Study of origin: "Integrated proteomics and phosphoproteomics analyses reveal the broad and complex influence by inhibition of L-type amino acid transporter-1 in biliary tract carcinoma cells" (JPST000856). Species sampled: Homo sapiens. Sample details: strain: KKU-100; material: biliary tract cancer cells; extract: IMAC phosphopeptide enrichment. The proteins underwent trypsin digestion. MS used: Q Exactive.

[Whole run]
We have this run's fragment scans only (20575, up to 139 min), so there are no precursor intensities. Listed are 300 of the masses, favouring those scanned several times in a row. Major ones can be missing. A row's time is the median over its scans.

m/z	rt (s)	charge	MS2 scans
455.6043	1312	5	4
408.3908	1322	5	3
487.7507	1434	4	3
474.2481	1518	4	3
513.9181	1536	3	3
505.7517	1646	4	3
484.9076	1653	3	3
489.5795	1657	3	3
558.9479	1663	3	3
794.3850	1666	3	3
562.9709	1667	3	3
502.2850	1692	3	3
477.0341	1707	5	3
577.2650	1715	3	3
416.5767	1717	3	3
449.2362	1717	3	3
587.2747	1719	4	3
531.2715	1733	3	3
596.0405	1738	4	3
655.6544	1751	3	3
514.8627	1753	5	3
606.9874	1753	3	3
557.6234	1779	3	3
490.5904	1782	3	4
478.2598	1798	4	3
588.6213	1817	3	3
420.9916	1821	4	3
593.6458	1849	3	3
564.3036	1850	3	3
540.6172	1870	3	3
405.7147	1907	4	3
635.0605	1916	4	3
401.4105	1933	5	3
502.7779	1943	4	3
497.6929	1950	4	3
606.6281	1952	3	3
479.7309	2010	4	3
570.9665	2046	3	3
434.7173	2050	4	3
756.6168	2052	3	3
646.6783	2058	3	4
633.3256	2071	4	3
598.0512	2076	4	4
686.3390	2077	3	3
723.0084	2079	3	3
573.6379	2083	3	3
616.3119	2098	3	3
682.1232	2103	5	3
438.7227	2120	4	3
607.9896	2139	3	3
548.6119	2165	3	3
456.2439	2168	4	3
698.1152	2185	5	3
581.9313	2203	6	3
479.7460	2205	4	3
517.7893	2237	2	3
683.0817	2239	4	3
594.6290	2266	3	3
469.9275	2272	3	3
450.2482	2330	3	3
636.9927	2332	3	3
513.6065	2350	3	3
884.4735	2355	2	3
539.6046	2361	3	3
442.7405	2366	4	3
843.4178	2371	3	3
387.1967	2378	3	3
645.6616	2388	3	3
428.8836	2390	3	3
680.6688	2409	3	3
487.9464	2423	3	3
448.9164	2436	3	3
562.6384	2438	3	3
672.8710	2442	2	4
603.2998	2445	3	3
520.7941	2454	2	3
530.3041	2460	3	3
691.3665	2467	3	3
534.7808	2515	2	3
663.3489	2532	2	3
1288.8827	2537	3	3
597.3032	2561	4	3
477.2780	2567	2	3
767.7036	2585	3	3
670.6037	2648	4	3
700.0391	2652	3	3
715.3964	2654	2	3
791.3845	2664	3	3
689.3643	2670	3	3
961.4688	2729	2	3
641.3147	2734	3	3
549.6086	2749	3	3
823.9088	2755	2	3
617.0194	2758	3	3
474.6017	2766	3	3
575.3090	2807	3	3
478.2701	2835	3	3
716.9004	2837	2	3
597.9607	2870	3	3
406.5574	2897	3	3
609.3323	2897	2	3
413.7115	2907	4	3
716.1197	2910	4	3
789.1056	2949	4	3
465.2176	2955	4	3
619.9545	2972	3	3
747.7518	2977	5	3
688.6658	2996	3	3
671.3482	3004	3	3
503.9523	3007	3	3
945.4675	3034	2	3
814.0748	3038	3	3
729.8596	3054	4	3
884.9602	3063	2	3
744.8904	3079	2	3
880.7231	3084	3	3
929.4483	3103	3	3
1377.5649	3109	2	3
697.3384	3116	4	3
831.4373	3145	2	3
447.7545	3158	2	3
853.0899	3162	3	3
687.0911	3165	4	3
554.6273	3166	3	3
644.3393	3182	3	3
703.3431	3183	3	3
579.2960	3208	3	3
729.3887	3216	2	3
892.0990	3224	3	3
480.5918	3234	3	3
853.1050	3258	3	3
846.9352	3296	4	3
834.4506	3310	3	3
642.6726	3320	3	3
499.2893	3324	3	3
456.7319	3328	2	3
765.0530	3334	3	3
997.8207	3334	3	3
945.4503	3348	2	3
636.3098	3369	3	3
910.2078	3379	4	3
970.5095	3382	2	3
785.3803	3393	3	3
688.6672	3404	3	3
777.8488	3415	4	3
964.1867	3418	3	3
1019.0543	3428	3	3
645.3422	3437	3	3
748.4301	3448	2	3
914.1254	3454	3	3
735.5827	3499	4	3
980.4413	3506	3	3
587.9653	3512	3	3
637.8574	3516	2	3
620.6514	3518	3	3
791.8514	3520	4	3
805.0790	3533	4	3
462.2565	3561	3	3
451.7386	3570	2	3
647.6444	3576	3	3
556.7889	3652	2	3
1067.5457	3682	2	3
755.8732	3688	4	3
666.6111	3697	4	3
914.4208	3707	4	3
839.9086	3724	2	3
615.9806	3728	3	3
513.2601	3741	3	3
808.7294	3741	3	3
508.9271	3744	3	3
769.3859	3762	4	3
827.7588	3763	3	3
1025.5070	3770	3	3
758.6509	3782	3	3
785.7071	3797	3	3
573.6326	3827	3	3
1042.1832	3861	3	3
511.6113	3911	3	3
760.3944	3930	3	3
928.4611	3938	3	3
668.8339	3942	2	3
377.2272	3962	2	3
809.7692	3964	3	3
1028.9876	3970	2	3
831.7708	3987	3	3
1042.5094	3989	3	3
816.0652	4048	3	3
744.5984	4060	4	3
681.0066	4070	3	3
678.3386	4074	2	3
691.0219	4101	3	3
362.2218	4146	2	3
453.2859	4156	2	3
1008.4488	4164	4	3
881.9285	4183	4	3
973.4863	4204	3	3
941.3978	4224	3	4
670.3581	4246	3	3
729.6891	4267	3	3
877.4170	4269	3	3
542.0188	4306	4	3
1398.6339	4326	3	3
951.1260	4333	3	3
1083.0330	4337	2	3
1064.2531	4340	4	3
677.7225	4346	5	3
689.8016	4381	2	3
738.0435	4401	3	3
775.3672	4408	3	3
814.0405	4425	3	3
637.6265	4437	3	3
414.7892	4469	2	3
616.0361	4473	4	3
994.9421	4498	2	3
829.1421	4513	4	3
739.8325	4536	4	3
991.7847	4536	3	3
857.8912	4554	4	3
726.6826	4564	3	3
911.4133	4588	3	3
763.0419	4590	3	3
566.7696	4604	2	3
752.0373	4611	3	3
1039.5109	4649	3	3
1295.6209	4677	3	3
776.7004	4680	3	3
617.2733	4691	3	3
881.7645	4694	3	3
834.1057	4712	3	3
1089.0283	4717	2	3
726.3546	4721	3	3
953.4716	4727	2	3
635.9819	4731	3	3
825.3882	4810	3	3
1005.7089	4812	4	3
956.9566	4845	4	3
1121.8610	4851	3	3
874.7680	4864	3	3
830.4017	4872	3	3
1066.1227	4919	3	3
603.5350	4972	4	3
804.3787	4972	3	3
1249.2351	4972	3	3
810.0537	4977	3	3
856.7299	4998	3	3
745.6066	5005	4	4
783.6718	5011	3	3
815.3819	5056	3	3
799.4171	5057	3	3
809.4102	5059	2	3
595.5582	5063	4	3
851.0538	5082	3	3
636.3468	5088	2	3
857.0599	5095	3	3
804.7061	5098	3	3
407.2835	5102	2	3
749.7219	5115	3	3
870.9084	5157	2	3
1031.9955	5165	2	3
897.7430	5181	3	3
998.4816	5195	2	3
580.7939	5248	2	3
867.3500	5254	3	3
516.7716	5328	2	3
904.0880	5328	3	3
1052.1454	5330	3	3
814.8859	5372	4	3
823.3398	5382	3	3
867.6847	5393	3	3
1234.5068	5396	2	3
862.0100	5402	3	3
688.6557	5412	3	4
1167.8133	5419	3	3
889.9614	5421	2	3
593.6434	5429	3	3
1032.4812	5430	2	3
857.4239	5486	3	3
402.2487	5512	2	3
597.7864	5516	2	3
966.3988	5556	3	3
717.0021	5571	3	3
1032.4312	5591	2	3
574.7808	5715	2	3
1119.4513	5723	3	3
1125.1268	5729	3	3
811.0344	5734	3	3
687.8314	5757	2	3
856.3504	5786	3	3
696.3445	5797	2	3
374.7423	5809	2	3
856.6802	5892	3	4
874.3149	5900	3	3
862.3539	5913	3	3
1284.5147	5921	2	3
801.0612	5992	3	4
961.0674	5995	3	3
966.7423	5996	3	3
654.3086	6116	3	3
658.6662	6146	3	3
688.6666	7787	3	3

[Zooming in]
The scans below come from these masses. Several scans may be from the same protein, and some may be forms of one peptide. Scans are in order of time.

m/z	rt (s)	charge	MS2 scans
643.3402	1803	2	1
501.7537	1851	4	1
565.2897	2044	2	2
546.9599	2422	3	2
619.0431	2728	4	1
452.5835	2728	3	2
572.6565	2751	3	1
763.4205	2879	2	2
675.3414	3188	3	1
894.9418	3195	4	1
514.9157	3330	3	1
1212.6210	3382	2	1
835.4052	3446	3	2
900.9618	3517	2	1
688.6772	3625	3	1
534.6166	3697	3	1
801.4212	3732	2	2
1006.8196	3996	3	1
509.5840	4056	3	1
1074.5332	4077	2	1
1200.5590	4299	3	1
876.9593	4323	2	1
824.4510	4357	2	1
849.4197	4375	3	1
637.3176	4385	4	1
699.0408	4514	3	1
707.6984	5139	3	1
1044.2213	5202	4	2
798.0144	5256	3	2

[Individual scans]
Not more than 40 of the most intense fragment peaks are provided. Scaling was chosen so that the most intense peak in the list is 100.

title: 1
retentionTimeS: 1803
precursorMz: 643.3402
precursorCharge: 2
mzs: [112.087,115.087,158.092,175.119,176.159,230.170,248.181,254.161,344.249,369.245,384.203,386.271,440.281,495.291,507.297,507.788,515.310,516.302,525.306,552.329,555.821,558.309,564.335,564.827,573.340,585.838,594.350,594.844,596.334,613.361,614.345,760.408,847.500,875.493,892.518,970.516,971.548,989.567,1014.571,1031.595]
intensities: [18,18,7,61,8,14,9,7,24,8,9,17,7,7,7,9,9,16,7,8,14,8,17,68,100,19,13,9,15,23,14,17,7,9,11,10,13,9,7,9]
Suggested sequence: (tmt)-RASS(ph)PFRR, probability 0.70 or (tmt)-RAS(ph)SPFRR, probability 0.20
Protein: Nucleolar and coiled-body phosphoprotein 1 (NOLC1, Q14978)
Matched peaks, assuming the first:
- R-NH3 immonium, 112.087
- y1-NH3, 158.092
- y1, 175.119
- whole tag, 230.170
- b1, 386.271
- b2-NH3, 440.281
- b7-H3PO4(2+), 507.297
- y4-NH3, 558.309
- prec-H3PO4(2+), 594.350
- b4-H3PO4, 613.361

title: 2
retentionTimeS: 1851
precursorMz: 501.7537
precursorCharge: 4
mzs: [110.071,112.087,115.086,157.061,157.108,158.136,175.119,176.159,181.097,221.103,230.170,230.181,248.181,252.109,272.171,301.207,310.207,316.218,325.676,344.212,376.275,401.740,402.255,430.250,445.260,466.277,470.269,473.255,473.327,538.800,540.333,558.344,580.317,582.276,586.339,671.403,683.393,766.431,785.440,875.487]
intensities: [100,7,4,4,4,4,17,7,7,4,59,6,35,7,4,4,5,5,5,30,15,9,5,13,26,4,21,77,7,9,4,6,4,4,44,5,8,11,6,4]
Suggested sequence: (tmt)-NELPM(ox)HHNS(ph)SRK(tmt), probability 0.75 or (tmt)-NELPM(ox)HHNSS(ph)RK(tmt), probability 0.20
Protein: Centromere protein C (CENPC, Q03188)
Matched peaks, assuming the first:
- H immonium, 110.071
- R-NH3 immonium, 112.087
- whole tag, 230.170
- int. HN, 252.109
- y3(2+), 310.207
- a1, 316.218
- b1, 344.212
- y1, 376.275
- y5-H3PO4(2+), 401.740
- a2, 445.260
- y6-H3PO4(2+), 470.269
- b2, 473.255
- y7-H3PO4(2+), 538.800
- a3, 558.344
- b3, 586.339
- b4, 683.393
- b5-CH4SO, 766.431

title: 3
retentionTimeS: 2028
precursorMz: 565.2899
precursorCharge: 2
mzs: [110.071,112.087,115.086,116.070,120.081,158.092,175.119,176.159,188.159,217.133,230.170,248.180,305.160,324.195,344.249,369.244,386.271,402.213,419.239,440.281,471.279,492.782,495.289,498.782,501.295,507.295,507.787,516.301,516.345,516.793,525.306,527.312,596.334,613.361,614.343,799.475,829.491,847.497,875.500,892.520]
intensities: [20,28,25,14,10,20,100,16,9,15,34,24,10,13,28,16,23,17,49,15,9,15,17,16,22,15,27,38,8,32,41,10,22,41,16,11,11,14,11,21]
Suggested sequence: (tmt)-RASS(ph)PFR, probability 0.95
Protein: Nucleolar and coiled-body phosphoprotein 1 (NOLC1, Q14978)
Matched peaks:
- R-NH3 immonium, 112.087
- F immonium, 120.081
- y1-NH3, 158.092
- y1, 175.119
- whole tag, 230.170
- y2-NH3, 305.160
- b1, 386.271
- y3-NH3, 402.213
- y3, 419.239
- b2-NH3, 440.281
- prec-H3PO4(2+), 516.301
- a3, 516.345
- b3-NH3, 527.312
- b4-H3PO4, 613.361

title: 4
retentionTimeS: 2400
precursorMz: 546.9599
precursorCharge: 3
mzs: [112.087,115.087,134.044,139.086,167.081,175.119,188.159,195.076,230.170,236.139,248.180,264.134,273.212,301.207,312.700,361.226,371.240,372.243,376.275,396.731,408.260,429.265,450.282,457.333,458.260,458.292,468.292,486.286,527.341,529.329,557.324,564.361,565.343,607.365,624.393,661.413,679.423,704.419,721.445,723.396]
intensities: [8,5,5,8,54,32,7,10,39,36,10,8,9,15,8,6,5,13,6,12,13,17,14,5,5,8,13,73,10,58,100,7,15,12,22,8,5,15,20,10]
Suggested sequence: (tmt)-AAGGAPS(ph)PPPPVRR, probability 0.99
Protein: TBC1 domain family member 10B (TBC1D10B, Q4KMP7)
Matched peaks:
- R-NH3 immonium, 112.087
- y1, 175.119
- whole tag, 230.170
- a1, 273.212
- b1, 301.207
- y5(2+), 312.700
- y6(2+), 361.226
- b2, 372.243
- b3, 429.265
- int. PPVR, 450.282
- a4, 458.292
- b4, 486.286
- y4, 527.341
- a5, 529.329
- b5, 557.324
- y5-NH3, 607.365
- y5, 624.393
- y6-NH3, 704.419
- y6, 721.445
- b7-H3PO4, 723.396

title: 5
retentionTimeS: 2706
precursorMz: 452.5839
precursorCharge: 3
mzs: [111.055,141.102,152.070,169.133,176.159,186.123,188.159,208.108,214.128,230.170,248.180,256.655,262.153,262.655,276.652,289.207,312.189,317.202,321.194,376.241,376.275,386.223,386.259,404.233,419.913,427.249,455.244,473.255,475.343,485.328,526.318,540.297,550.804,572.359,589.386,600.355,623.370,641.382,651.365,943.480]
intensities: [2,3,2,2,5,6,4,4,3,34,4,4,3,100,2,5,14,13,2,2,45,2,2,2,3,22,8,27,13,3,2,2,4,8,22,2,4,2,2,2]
Suggested sequence: (tmt)-SSS(ph)PVNVK(tmt), probability 0.98
Protein: Heterogeneous nuclear ribonucleoprotein U (HNRNPU, Q00839)
Matched peaks:
- whole tag, 230.170
- a1, 289.207
- b1, 317.202
- a2, 376.241
- y1, 376.275
- b2-H2O, 386.223
- b2, 404.233
- b3-H3PO4, 473.255
- y2, 475.343
- y3-NH3, 572.359
- y3, 589.386

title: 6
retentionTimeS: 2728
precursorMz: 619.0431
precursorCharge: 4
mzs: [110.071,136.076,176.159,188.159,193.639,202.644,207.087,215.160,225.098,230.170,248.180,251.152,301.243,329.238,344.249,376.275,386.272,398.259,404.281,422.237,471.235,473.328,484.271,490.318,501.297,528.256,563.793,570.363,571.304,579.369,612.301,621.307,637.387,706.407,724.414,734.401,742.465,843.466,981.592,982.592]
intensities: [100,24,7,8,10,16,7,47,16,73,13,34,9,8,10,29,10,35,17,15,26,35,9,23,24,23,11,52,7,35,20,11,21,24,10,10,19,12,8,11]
Suggested sequence: (tmt)-RNSHTDNVSYEHS(ph)FNK(tmt), probability 0.90
Protein: Adhesion G-protein coupled receptor G6 (ADGRG6, Q86SQ4)
Matched peaks:
- H immonium, 110.071
- Y immonium, 136.076
- b1(2+), 193.639
- whole tag, 230.170
- y1, 376.275
- b1, 386.272
- y5-H3PO4(2+), 422.237
- y2, 490.318
- b9-NH3(2+), 612.301
- y3, 637.387
- y5-H3PO4, 843.466

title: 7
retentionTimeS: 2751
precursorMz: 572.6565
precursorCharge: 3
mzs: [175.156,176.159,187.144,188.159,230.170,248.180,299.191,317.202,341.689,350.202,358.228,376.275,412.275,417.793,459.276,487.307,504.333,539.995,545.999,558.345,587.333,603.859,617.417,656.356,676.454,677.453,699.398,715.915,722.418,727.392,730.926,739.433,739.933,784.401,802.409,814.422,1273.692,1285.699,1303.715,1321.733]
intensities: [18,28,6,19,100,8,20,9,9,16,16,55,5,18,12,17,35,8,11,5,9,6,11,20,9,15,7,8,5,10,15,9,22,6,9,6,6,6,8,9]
Suggested sequence: (tmt)-S(ph)IQEDTK(tmt)K(tmt), probability 0.80 or (tmt)-SIQEDT(ph)K(tmt)K(tmt), probability 0.10
Protein: EH domain-binding protein 1 (EHBP1, Q8NDI1)
Matched peaks, assuming the first:
- whole tag, 230.170
- y1, 376.275
- b2-H3PO4, 412.275
- y3(2+), 417.793
- prec-H3PO4(3+), 539.995
- y6(2+), 603.859
- b5-H3PO4, 784.401

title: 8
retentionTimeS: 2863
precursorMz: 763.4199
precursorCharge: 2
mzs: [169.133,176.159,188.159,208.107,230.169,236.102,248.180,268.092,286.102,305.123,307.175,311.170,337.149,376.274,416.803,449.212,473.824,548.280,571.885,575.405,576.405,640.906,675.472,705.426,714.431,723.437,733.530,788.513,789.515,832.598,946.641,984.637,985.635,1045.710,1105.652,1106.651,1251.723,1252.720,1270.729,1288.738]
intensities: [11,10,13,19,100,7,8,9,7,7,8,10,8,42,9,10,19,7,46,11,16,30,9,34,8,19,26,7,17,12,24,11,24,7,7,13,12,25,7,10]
Suggested sequence: (ac)-SSS(ph)PVNVK(tmt)K(tmt), probability 0.80 or (ac)-SS(ph)SPVNVK(tmt)K(tmt), probability 0.10 or (ac)-S(ph)SSPVNVK(tmt)K(tmt), probability 0.05
Protein: Heterogeneous nuclear ribonucleoprotein U (HNRNPU, Q00839)
Matched peaks, assuming the first:
- whole tag, 230.169
- b3-H3PO4, 286.102
- int. PVN, 311.170
- y1, 376.274
- y4(2+), 473.824
- y6(2+), 571.885
- prec-H3PO4(2+), 714.431
- y2, 733.530
- y3, 832.598
- y4, 946.641
- y5, 1045.710

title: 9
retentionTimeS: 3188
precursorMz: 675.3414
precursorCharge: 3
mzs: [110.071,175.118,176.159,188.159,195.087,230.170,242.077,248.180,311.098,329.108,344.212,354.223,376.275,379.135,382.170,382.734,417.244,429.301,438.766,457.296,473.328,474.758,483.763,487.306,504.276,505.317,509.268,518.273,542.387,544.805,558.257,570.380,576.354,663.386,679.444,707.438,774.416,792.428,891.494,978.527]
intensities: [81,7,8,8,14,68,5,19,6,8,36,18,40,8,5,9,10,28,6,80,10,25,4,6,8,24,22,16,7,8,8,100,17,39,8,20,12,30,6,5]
Suggested sequence: (tmt)-NIIHGS(ph)DSVESAEK(tmt), probability 0.98
Protein: Nucleoside diphosphate kinase A (NME1, P15531)
Matched peaks:
- H immonium, 110.071
- int. HG, 195.087
- whole tag, 230.170
- b1, 344.212
- b4(2+), 354.223
- y1, 376.275
- b5(2+), 382.734
- b6-H3PO4(2+), 417.244
- a2, 429.301
- b2, 457.296
- b7-H3PO4(2+), 474.758
- y2-H2O, 487.306
- y2, 505.317
- b8-H3PO4(2+), 518.273
- a3, 542.387
- b8-H2O(2+), 558.257
- b3, 570.380
- y3, 576.354
- y4, 663.386
- a4, 679.444
- b4, 707.438
- y5-H2O, 774.416
- y5, 792.428
- y6, 891.494
- y7, 978.527

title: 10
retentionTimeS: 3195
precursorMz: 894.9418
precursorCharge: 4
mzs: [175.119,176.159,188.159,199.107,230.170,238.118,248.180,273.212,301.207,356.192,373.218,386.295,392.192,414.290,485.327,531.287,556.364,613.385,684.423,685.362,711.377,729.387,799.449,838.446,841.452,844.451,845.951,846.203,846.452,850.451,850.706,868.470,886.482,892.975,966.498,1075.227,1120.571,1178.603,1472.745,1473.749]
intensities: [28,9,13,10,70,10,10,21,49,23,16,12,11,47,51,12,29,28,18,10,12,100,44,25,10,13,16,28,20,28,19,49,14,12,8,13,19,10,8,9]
Suggested sequence: (tmt)-ALAAGADSPK(tmt)T(ph)EEARPSPAPGPGT(ph)PTGTPTR, probability 0.70 or (tmt)-ALAAGADS(ph)PK(tmt)TEEARPSPAPGPGT(ph)PTGTPTR, probability 0.15 or (tmt)-ALAAGADSPK(tmt)TEEARPS(ph)PAPGPGT(ph)PTGTPTR, probability 0.15
Protein: TBC1 domain family member 10B (TBC1D10B, Q4KMP7)
Matched peaks, assuming the first:
- y1, 175.119
- int. PT, 199.107
- whole tag, 230.170
- a1, 273.212
- b1, 301.207
- y3-NH3, 356.192
- y3, 373.218
- a2, 386.295
- b2, 414.290
- b3, 485.327
- y5, 531.287
- b4, 556.364
- b5, 613.385
- b6, 684.423
- y7-H2O, 711.377
- y7, 729.387
- b7, 799.449
- b13-H3PO4(2+), 841.452
- y18-H3PO4(2+), 850.451
- b8-H2O, 868.470
- b8, 886.482
- y10-H3PO4, 966.498
- y12-H3PO4, 1120.571
- y16-H3PO4, 1472.745
- y16-H3PO4 13C, 1473.749

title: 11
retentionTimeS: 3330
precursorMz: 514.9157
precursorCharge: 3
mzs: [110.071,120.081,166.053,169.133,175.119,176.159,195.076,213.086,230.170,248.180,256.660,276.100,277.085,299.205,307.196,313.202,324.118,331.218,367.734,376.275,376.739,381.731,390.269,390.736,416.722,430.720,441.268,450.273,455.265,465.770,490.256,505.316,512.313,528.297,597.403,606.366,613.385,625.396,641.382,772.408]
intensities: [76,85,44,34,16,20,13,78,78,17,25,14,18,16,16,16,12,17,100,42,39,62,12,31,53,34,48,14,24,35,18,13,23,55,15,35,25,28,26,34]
Suggested sequence: (tmt)-RGS(ph)LHFIEQM(ox), probability 0.99
Protein: Adhesion G-protein coupled receptor G2 (ADGRG2, Q8IZP9)
Matched peaks:
- H immonium, 110.071
- F immonium, 120.081
- y1, 166.053
- whole tag, 230.170
- b3-H3PO4(2+), 256.660
- y2-H2O, 276.100
- y2-NH3, 277.085
- b4-H3PO4(2+), 313.202
- b5-H3PO4(2+), 381.731
- b5(2+), 430.720
- b6-H3PO4(2+), 455.265
- b3-H3PO4, 512.313
- b4-H3PO4, 625.396

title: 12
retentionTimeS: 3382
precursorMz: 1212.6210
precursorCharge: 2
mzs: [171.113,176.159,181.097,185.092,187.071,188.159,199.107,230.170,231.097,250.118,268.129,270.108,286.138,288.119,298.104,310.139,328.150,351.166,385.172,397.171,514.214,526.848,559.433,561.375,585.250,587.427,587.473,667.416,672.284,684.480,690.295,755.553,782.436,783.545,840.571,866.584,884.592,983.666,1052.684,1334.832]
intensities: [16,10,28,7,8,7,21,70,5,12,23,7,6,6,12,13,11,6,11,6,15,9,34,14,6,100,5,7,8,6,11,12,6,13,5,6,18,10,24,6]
Suggested sequence: (tmt)-K(tmt)PVTVS(ph)PTTPTSPTEGEAS, probability 0.80 or (tmt)-K(tmt)PVTVSPTTPTS(ph)PTEGEAS, probability 0.05
Protein: Cytoplasmic dynein 1 light intermediate chain 1 (DYNC1LI1, Q9Y6G9)
Matched peaks, assuming the first:
- int. PT-CO, 171.113
- int. PT-H2O, 181.097
- int. SP, 185.092
- int. EG, 187.071
- int. PT, 199.107
- whole tag, 230.170
- int. TE, 231.097
- int. PTS-H2O, 268.129
- int. PTS, 286.138
- y3-H2O, 288.119
- int. PTE-H2O, 310.139
- int. PTE, 328.150
- int. PTEG, 385.172
- int. PTEGE, 514.214
- a1, 559.433
- int. PTEGEA, 585.250
- b1, 587.427
- y7-H2O, 672.284
- b2, 684.480
- y7, 690.295
- a3, 755.553
- b3, 783.545
- b4-H2O, 866.584
- b4, 884.592
- b5, 983.666
- b6-H3PO4, 1052.684

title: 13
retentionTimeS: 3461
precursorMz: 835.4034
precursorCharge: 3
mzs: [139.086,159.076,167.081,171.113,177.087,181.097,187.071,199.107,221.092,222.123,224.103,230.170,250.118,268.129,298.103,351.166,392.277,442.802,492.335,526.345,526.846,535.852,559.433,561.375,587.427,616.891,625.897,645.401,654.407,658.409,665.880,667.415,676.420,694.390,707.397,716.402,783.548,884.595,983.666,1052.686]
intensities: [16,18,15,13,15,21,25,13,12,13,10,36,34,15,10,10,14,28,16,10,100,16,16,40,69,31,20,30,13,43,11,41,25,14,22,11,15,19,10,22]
Suggested sequence: (tmt)-K(tmt)PVTVS(ph)PTTPTS(ph)PTEGEAS, probability 0.45 or (tmt)-K(tmt)PVTVS(ph)PTT(ph)PTSPTEGEAS, probability 0.15 or (tmt)-K(tmt)PVTVS(ph)PTTPTSPT(ph)EGEAS, probability 0.10 or (tmt)-K(tmt)PVTVS(ph)PTTPT(ph)SPTEGEAS, probability 0.05
Protein: Cytoplasmic dynein 1 light intermediate chain 1 (DYNC1LI1, Q9Y6G9)
Matched peaks, assuming the first:
- y2-H2O, 159.076
- int. PT-CO, 171.113
- y2, 177.087
- int. PT-H2O, 181.097
- int. EG, 187.071
- int. PT, 199.107
- whole tag, 230.170
- b3(2+), 392.277
- b4(2+), 442.802
- b5(2+), 492.335
- b6-H3PO4(2+), 526.846
- a1, 559.433
- b1, 587.427
- b8-H3PO4(2+), 625.897
- b8-H2O(2+), 665.880
- b9-H3PO4(2+), 676.420
- b9-H2O(2+), 716.402
- b3, 783.548
- b4, 884.595
- b5, 983.666
- b6-H3PO4, 1052.686

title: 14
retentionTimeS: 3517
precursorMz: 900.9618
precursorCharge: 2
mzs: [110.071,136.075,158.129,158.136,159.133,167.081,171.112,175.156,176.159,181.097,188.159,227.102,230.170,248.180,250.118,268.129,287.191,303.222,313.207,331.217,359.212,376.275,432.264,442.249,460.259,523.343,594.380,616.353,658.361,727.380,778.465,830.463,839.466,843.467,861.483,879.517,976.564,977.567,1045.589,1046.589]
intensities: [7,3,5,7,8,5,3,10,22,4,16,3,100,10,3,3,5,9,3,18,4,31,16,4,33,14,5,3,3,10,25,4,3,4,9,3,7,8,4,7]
Suggested sequence: (tmt)-TEPTS(ph)PTPSAFK(tmt), probability 0.98
Protein: Proline and serine-rich protein 1 (PROSER1, Q86XN7)
Matched peaks:
- int. EP, 227.102
- whole tag, 230.170
- a1, 303.222
- b1, 331.217
- y1, 376.275
- a2, 432.264
- b2-H2O, 442.249
- b2, 460.259
- y2, 523.343
- y3, 594.380
- b4, 658.361
- b5-H3PO4, 727.380
- y5, 778.465
- y6, 879.517
- y7, 976.564
- y7 13C, 977.567
- y8-H3PO4, 1045.589

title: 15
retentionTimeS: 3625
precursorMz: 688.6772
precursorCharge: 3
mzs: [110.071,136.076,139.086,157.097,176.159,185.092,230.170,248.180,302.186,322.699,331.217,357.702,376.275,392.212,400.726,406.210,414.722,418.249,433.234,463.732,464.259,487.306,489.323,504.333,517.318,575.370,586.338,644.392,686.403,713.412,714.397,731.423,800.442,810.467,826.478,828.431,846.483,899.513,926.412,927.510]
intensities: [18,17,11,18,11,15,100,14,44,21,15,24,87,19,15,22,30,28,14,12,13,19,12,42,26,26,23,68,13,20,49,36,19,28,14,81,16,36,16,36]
Suggested sequence: (tmt)-TSVS(ph)QNVIPSS(ph)AQK(tmt), probability 0.95
Protein: Centromere protein C (CENPC, Q03188)
Matched peaks:
- int. PS-CO, 157.097
- int. PS, 185.092
- whole tag, 230.170
- y4-H3PO4(2+), 322.699
- b1, 331.217
- y1, 376.275
- b2, 418.249
- y6(2+), 463.732
- y2-NH3, 487.306
- a3, 489.323
- y2, 504.333
- b3, 517.318
- y3, 575.370
- b4-H3PO4, 586.338
- y4-H3PO4, 644.392
- b5-H3PO4, 714.397
- y5-H3PO4, 731.423
- b6, 926.412
- b7-H3PO4, 927.510

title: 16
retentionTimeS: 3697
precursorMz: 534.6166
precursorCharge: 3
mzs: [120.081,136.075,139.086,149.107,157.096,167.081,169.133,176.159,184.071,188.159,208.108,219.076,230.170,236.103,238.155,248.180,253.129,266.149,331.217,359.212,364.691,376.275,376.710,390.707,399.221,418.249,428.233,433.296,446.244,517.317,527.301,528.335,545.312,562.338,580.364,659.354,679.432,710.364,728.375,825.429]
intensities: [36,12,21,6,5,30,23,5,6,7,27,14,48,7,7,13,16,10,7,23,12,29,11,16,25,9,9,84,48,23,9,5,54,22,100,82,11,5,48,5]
Suggested sequence: (tmt)-ESVNS(ph)PVFGK(tmt), probability 0.99
Protein: Ankyrin repeat domain-containing protein 26 (ANKRD26, Q9UPS8)
Matched peaks:
- F immonium, 120.081
- whole tag, 230.170
- a1, 331.217
- b1, 359.212
- y1, 376.275
- a2, 418.249
- b2-H2O, 428.233
- y2, 433.296
- b2, 446.244
- a3, 517.317
- b3-H2O, 527.301
- b3, 545.312
- y3, 580.364
- b4, 659.354
- y4, 679.432
- b5-H3PO4, 728.375
- b6-H3PO4, 825.429

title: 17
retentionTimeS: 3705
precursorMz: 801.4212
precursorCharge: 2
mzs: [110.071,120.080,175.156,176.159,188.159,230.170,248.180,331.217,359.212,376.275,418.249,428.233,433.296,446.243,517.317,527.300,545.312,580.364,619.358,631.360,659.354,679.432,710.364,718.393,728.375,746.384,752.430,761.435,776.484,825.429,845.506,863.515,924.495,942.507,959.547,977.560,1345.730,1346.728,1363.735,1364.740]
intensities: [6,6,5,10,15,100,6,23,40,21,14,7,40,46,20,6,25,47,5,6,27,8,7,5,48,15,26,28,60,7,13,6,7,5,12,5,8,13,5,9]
The same neutral mass as scan 16, in a different charge state and at about the same time. Recurring here: that scan's b1, b2, b3, b4, y1, y2, y3 and y4.
Suggested sequence: (tmt)-ESVNS(ph)PVFGK(tmt), probability 0.99
Protein: Ankyrin repeat domain-containing protein 26 (ANKRD26, Q9UPS8)
Matched peaks:
- F immonium, 120.080
- whole tag, 230.170
- a1, 331.217
- b1, 359.212
- y1, 376.275
- a2, 418.249
- b2-H2O, 428.233
- y2, 433.296
- b2, 446.243
- a3, 517.317
- b3-H2O, 527.300
- b3, 545.312
- y3, 580.364
- a4, 631.360
- b4, 659.354
- y4, 679.432
- b5-H3PO4, 728.375
- prec-H3PO4(2+), 752.430
- y5, 776.484
- b6-H3PO4, 825.429
- y6-H3PO4, 845.506
- b7-H3PO4, 924.495
- y7-H3PO4, 959.547

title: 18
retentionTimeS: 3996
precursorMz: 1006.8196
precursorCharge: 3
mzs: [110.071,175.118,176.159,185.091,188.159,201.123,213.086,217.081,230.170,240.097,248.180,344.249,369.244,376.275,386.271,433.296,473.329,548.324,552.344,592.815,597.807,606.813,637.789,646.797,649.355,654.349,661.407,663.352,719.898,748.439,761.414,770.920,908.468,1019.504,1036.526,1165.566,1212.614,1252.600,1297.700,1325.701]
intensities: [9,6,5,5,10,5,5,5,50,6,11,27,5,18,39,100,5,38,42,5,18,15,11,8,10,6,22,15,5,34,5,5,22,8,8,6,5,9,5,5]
Suggested sequence: (tmt)-RPS(ph)PSSQSSSLLTESEQC(cam)SLDGK(tmt), probability 0.40 or (tmt)-RPSPSSQSSS(ph)LLTESEQC(cam)SLDGK(tmt), probability 0.25 or (tmt)-RPSPSSQSS(ph)SLLTESEQC(cam)SLDGK(tmt), probability 0.10 or (tmt)-RPSPSSQS(ph)SSLLTESEQC(cam)SLDGK(tmt), probability 0.10
Protein: Endoribonuclease ZC3H12A (ZC3H12A, Q5D1E8)
Matched peaks, assuming the first:
- int. PS, 185.091
- int. SL, 201.123
- int. ES, 217.081
- whole tag, 230.170
- y1, 376.275
- b1, 386.271
- y2, 433.296
- y3, 548.324
- b3-H3PO4, 552.344
- b10-H3PO4(2+), 606.813
- b10-H2O(2+), 646.797
- y4, 661.407
- b11-H3PO4(2+), 663.352
- b12-H3PO4(2+), 719.898
- y5, 748.439
- y6, 908.468
- y7-NH3, 1019.504
- y7, 1036.526
- y8, 1165.566
- b10-H3PO4, 1212.614
- y9, 1252.600
- b11-H3PO4, 1325.701

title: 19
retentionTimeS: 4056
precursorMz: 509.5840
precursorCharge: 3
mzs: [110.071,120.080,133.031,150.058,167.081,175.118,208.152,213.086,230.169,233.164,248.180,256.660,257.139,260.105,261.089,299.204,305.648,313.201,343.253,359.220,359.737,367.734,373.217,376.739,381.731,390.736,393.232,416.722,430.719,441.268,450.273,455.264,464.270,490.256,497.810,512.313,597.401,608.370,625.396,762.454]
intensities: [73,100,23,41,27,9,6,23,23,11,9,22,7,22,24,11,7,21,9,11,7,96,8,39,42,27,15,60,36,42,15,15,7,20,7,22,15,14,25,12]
Suggested sequence: (tmt)-RGS(ph)LHFIEQM, probability 0.99
Protein: Adhesion G-protein coupled receptor G2 (ADGRG2, Q8IZP9)
Matched peaks:
- H immonium, 110.071
- F immonium, 120.080
- y1, 150.058
- whole tag, 230.169
- b3-H3PO4(2+), 256.660
- y2-H2O, 260.105
- y2-NH3, 261.089
- b3(2+), 305.648
- b4-H3PO4(2+), 313.201
- b5-H3PO4(2+), 381.731
- b5(2+), 430.719
- b6-H3PO4(2+), 455.264
- b3-H3PO4, 512.313
- b4-H3PO4, 625.396
- b5-H3PO4, 762.454

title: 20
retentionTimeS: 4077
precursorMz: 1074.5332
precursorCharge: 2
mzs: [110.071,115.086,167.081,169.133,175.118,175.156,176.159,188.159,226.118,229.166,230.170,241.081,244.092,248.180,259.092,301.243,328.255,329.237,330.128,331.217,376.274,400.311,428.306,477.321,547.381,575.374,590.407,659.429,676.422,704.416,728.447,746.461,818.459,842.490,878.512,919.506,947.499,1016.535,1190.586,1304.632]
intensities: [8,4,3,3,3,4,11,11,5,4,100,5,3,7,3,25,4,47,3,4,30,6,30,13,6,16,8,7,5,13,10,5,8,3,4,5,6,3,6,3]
Suggested sequence: (tmt)-VVFENEQDNSS(ph)LTK(tmt), probability 0.90 or (tmt)-VVFENEQDNS(ph)SLTK(tmt), probability 0.10
Protein: Bridge-like lipid transfer protein family member 1 (BLTP1, Q2LD37)
Matched peaks, assuming the first:
- whole tag, 230.170
- int. EN, 244.092
- a1, 301.243
- b1, 329.237
- y1, 376.274
- a2, 400.311
- b2, 428.306
- y2, 477.321
- a3, 547.381
- b3, 575.374
- y3, 590.407
- y4-H3PO4, 659.429
- a4, 676.422
- b4, 704.416
- y5-H3PO4, 746.461
- b5, 818.459
- a6, 919.506
- b6, 947.499
- b8, 1190.586
- b9, 1304.632

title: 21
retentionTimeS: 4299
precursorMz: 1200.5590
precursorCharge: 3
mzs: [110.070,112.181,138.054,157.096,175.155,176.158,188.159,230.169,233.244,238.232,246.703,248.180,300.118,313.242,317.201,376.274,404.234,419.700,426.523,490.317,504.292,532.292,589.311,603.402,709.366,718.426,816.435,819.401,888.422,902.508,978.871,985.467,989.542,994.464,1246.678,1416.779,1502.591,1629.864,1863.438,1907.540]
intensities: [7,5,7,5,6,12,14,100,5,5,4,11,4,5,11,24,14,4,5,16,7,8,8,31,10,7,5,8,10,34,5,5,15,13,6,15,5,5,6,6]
Suggested sequence: unassigned

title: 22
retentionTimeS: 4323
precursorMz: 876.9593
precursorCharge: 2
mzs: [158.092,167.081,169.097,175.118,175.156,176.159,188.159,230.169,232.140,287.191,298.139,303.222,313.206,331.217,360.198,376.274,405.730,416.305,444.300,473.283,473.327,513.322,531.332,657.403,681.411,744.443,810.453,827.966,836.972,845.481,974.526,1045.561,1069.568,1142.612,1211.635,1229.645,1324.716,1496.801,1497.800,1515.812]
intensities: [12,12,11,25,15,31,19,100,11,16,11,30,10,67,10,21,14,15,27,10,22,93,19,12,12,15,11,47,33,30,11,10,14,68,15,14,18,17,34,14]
Suggested sequence: (tmt)-TIS(ph)PAESTALLQGR, probability 0.99
Protein: Centromere protein C (CENPC, Q03188)
Matched peaks:
- y1-NH3, 158.092
- int. PA, 169.097
- y1, 175.118
- whole tag, 230.169
- y2, 232.140
- int. PAE, 298.139
- a1, 303.222
- b1, 331.217
- y3, 360.198
- a2, 416.305
- b2, 444.300
- y4, 473.283
- b3-H3PO4, 513.322
- y6, 657.403
- b5-H3PO4, 681.411
- b6-H3PO4, 810.453
- prec-H3PO4(2+), 827.966
- y8, 845.481
- y9, 974.526
- y10, 1045.561
- b9-H3PO4, 1069.568
- y11, 1142.612
- y12-H3PO4, 1211.635
- y13-H3PO4, 1324.716

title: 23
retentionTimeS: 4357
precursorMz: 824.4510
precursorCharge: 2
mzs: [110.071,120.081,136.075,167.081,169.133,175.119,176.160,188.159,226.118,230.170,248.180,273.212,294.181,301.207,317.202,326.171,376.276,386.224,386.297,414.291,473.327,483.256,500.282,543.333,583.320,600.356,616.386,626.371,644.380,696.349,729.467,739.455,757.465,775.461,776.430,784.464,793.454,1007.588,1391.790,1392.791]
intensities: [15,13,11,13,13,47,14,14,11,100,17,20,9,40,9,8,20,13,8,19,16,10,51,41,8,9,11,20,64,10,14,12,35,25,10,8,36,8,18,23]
Suggested sequence: (tmt)-ALETIPIT(ph)PVER, probability 0.99
Protein: Bridge-like lipid transfer protein family member 1 (BLTP1, Q2LD37)
Matched peaks:
- y1, 175.119
- whole tag, 230.170
- a1, 273.212
- b1, 301.207
- int. PVE, 326.171
- a2, 386.297
- b2, 414.291
- y4-NH3, 483.256
- y4, 500.282
- b3, 543.333
- y5-H3PO4, 583.320
- a4, 616.386
- b4-H2O, 626.371
- b4, 644.380
- a5, 729.467
- b5-H2O, 739.455
- b5, 757.465
- prec-H3PO4(2+), 775.461
- y7-H3PO4, 793.454
- y9-H3PO4, 1007.588

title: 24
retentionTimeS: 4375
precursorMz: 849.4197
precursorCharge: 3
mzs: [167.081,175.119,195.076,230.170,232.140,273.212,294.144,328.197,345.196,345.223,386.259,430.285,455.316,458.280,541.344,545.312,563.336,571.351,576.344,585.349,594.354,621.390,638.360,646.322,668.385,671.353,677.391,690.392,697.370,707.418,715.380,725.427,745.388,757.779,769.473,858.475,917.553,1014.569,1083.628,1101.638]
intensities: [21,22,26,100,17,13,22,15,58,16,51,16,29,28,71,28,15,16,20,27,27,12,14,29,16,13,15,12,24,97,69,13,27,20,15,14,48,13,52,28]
Suggested sequence: (tmt)-DLSTS(ph)PK(tmt)PS(ph)PIPS(ph)PVLGR, probability 0.75 or (tmt)-DLST(ph)SPK(tmt)PS(ph)PIPS(ph)PVLGR, probability 0.20
Protein: EH domain-binding protein 1 (EHBP1, Q8NDI1)
Matched peaks, assuming the first:
- y1, 175.119
- whole tag, 230.170
- y2, 232.140
- y3-NH3, 328.197
- b1, 345.196
- y3, 345.223
- a2, 430.285
- int. PK(tmt), 455.316
- b2, 458.280
- y5, 541.344
- b3, 545.312
- b7-H3PO4(2+), 585.349
- y7-H3PO4, 707.418
- b5-H3PO4, 715.380
- y9-H3PO4, 917.553

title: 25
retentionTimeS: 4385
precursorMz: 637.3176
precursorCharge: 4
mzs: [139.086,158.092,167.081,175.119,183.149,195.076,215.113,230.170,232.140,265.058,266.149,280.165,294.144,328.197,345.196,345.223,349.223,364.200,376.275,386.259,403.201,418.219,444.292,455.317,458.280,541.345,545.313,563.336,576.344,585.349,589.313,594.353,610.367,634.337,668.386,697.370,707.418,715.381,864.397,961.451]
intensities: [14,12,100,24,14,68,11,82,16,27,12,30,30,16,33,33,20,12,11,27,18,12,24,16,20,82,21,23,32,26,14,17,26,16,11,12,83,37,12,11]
Suggested sequence: (tmt)-DLSTS(ph)PK(tmt)PS(ph)PIPS(ph)PVLGR, probability 0.80 or (tmt)-DLST(ph)SPK(tmt)PS(ph)PIPS(ph)PVLGR, probability 0.15
Protein: EH domain-binding protein 1 (EHBP1, Q8NDI1)
Matched peaks, assuming the first:
- y1-NH3, 158.092
- y1, 175.119
- y2-NH3, 215.113
- whole tag, 230.170
- y2, 232.140
- int. S(ph)P, 265.058
- y3-NH3, 328.197
- b1, 345.196
- y3, 345.223
- y7(2+), 403.201
- y4, 444.292
- int. PK(tmt), 455.317
- b2, 458.280
- y5, 541.345
- b3, 545.313
- b7-H3PO4(2+), 585.349
- y6-H3PO4, 610.367
- b7(2+), 634.337
- y7-H3PO4, 707.418
- b5-H3PO4, 715.381

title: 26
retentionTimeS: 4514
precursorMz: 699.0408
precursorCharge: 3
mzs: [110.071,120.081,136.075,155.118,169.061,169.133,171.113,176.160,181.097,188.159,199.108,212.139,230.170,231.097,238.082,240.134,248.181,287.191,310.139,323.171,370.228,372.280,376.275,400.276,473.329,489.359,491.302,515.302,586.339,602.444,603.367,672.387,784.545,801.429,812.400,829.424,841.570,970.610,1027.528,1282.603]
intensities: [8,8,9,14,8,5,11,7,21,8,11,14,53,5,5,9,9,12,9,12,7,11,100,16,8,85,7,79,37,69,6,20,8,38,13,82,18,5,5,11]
Suggested sequence: (tmt)-GIDANEPTEGS(ph)ILLK(tmt), probability 0.98
Protein: Sodium/hydrogen exchanger 9B2 (SLC9B2, Q86UD5)
Matched peaks:
- int. PT-CO, 171.113
- int. PT-H2O, 181.097
- int. PT, 199.108
- whole tag, 230.170
- int. TE, 231.097
- b1, 287.191
- a2, 372.280
- y1, 376.275
- b2, 400.276
- y2, 489.359
- b3, 515.302
- b4, 586.339
- y3, 602.444
- y5-H3PO4, 784.545
- a6, 801.429
- b6-NH3, 812.400
- b6, 829.424
- y6-H3PO4, 841.570
- y7-H3PO4, 970.610
- b8, 1027.528
- b11-H3PO4, 1282.603

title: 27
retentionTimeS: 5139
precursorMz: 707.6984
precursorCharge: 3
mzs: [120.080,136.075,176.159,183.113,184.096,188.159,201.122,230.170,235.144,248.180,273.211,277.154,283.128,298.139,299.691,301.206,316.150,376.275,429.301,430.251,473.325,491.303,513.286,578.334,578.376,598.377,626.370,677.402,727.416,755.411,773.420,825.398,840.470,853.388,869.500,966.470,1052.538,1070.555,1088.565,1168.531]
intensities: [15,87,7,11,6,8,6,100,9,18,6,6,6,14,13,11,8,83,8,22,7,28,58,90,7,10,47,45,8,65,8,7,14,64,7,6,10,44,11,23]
Suggested sequence: (tmt)-AET(ph)LELSDLYVSDK(tmt), probability 0.99
Protein: EH domain-binding protein 1 (EHBP1, Q8NDI1)
Matched peaks:
- Y immonium, 136.075
- int. LS-H2O, 183.113
- int. LS, 201.122
- whole tag, 230.170
- a1, 273.211
- int. LY, 277.154
- int. LSD-H2O, 298.139
- b1, 301.206
- int. LSD, 316.150
- y1, 376.275
- b2, 430.251
- y2, 491.303
- b3-H3PO4, 513.286
- y3, 578.334
- b4-H3PO4, 626.370
- y4, 677.402
- b5-H3PO4, 755.411
- a5, 825.398
- y5, 840.470
- b5, 853.388
- b6, 966.470
- b8-H3PO4, 1070.555
- b8, 1168.531

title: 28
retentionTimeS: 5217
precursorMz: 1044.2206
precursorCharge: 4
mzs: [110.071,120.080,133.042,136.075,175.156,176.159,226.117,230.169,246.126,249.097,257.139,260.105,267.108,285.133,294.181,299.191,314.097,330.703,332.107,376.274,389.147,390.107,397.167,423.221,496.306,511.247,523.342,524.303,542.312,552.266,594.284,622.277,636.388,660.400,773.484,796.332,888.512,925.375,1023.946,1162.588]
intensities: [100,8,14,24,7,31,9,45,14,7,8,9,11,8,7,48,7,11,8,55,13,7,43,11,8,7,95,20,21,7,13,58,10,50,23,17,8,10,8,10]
Suggested sequence: (tmt)-S(ph)PQPPVEEEDEHFDDTVVC(cam)LDTYNC(cam)DLHFK(tmt), probability 0.90
Protein: Heterogeneous nuclear ribonucleoprotein U (HNRNPU, Q00839)
Matched peaks:
- H immonium, 110.071
- F immonium, 120.080
- C(cam) immonium, 133.042
- Y immonium, 136.075
- int. PQ, 226.117
- whole tag, 230.169
- int. EH-H2O, 249.097
- int. HF-CO, 257.139
- int. VC(cam), 260.105
- int. EH, 267.108
- int. HF, 285.133
- int. PPV, 294.181
- int. DDT-H2O, 314.097
- y3(2+), 330.703
- int. DDT, 332.107
- y1, 376.274
- int. C(cam)LD, 389.147
- int. NC(cam)D, 390.107
- b1, 397.167
- int. PPVE, 423.221
- y2, 523.342
- b3-H3PO4, 524.303
- int. PPVEE, 552.266
- a3, 594.284
- b3, 622.277
- y3, 660.400
- y4, 773.484
- y5, 888.512
- y7, 1162.588

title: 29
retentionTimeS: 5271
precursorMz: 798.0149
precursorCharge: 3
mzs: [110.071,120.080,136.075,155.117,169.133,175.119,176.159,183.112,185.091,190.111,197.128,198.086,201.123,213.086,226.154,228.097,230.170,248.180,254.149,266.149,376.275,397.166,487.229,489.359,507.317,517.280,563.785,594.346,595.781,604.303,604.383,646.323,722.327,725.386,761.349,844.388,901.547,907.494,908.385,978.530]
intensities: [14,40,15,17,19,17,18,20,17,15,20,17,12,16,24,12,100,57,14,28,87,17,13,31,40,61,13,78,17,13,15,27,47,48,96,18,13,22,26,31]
Suggested sequence: (tmt)-ATDEDM(ox)QS(ph)LAS(ph)LMSMK(tmt), probability 0.99
Protein: EH domain-binding protein 1 (EHBP1, Q8NDI1)
Matched peaks:
- whole tag, 230.170
- y1, 376.275
- y2, 507.317
- b3, 517.280
- y3, 594.346
- b4, 646.323
- y4, 725.386
- b5, 761.349
- b6-CH4SO, 844.388
- y6-H3PO4, 907.494
- b6, 908.385
- y7-H3PO4, 978.530

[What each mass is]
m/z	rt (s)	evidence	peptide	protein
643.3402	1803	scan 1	(tmt)-RASS(ph)PFRR (site uncertain)	NOLC1
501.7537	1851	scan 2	(tmt)-NELPM(ox)HHNS(ph)SRK(tmt) (site uncertain)	CENPC
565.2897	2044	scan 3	(tmt)-RASS(ph)PFR	NOLC1
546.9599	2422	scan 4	(tmt)-AAGGAPS(ph)PPPPVRR	TBC1D10B
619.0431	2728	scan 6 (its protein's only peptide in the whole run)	(tmt)-RNSHTDNVSYEHS(ph)FNK(tmt)	ADGRG6 (rests on one peptide)
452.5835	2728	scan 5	(tmt)-SSS(ph)PVNVK(tmt)	HNRNPU
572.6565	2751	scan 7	(tmt)-S(ph)IQEDTK(tmt)K(tmt) (site uncertain)	EHBP1
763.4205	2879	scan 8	(ac)-SSS(ph)PVNVK(tmt)K(tmt) (site uncertain)	HNRNPU
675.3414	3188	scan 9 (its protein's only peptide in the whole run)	(tmt)-NIIHGS(ph)DSVESAEK(tmt)	NME1 (rests on one peptide)
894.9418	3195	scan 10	(tmt)-ALAAGADSPK(tmt)T(ph)EEARPSPAPGPGT(ph)PTGTPTR (site uncertain)	TBC1D10B
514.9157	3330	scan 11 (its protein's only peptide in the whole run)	(tmt)-RGS(ph)LHFIEQM(ox)	ADGRG2 (rests on one peptide)
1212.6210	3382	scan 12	(tmt)-K(tmt)PVTVS(ph)PTTPTSPTEGEAS (site uncertain)	DYNC1LI1
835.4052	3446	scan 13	(tmt)-K(tmt)PVTVS(ph)PTTPTS(ph)PTEGEAS (site uncertain)	DYNC1LI1
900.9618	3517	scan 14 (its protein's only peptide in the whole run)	(tmt)-TEPTS(ph)PTPSAFK(tmt)	PROSER1 (rests on one peptide)
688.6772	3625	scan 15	(tmt)-TSVS(ph)QNVIPSS(ph)AQK(tmt)	CENPC
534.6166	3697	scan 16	(tmt)-ESVNS(ph)PVFGK(tmt)	ANKRD26
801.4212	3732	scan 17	(tmt)-ESVNS(ph)PVFGK(tmt)	ANKRD26
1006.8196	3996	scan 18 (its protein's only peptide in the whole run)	(tmt)-RPS(ph)PSSQSSSLLTESEQC(cam)SLDGK(tmt) (site uncertain)	ZC3H12A (rests on one peptide)
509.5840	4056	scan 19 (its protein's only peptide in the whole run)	(tmt)-RGS(ph)LHFIEQM	ADGRG2 (rests on one peptide)
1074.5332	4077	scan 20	(tmt)-VVFENEQDNSS(ph)LTK(tmt) (site uncertain)	BLTP1
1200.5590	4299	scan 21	unknown	-
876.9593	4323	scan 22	(tmt)-TIS(ph)PAESTALLQGR	CENPC
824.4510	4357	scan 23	(tmt)-ALETIPIT(ph)PVER	BLTP1
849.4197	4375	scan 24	(tmt)-DLSTS(ph)PK(tmt)PS(ph)PIPS(ph)PVLGR (site uncertain)	EHBP1
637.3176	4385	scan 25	(tmt)-DLSTS(ph)PK(tmt)PS(ph)PIPS(ph)PVLGR (site uncertain)	EHBP1
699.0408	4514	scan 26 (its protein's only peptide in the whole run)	(tmt)-GIDANEPTEGS(ph)ILLK(tmt)	SLC9B2 (rests on one peptide)
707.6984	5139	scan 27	(tmt)-AET(ph)LELSDLYVSDK(tmt)	EHBP1
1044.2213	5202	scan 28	(tmt)-S(ph)PQPPVEEEDEHFDDTVVC(cam)LDTYNC(cam)DLHFK(tmt)	HNRNPU
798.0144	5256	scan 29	(tmt)-ATDEDM(ox)QS(ph)LAS(ph)LMSMK(tmt)	EHBP1

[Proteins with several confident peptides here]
- Scans 1 and 3: 2 peptides of Nucleolar and coiled-body phosphoprotein 1 (NOLC1, Q14978). These scans cover residues 620-627 of its 699 residues.
- Scans 2, 15 and 22: 3 peptides of Centromere protein C (CENPC, Q03188). These scans cover residues 167-180, 331-344 and 548-559 of its 943 residues.
- Scans 4 and 10: 2 peptides of TBC1 domain family member 10B (TBC1D10B, Q4KMP7). These scans cover residues 125-155 and 672-685 of its 808 residues.
- Scans 5, 8 and 28: 3 peptides of Heterogeneous nuclear ribonucleoprotein U (HNRNPU, Q00839). These scans cover residues 2-10 and 271-300 of its 825 residues.
- Scans 7, 24, 25, 27 and 29: 4 peptides of EH domain-binding protein 1 (EHBP1, Q8NDI1). These scans cover residues 164-179, 424-441, 692-705 and 1035-1042 of its 1231 residues.
- Scans 20 and 23: 2 peptides of Bridge-like lipid transfer protein family member 1 (BLTP1, Q2LD37). These scans cover residues 2745-2758 and 3989-4000 of its 5005 residues.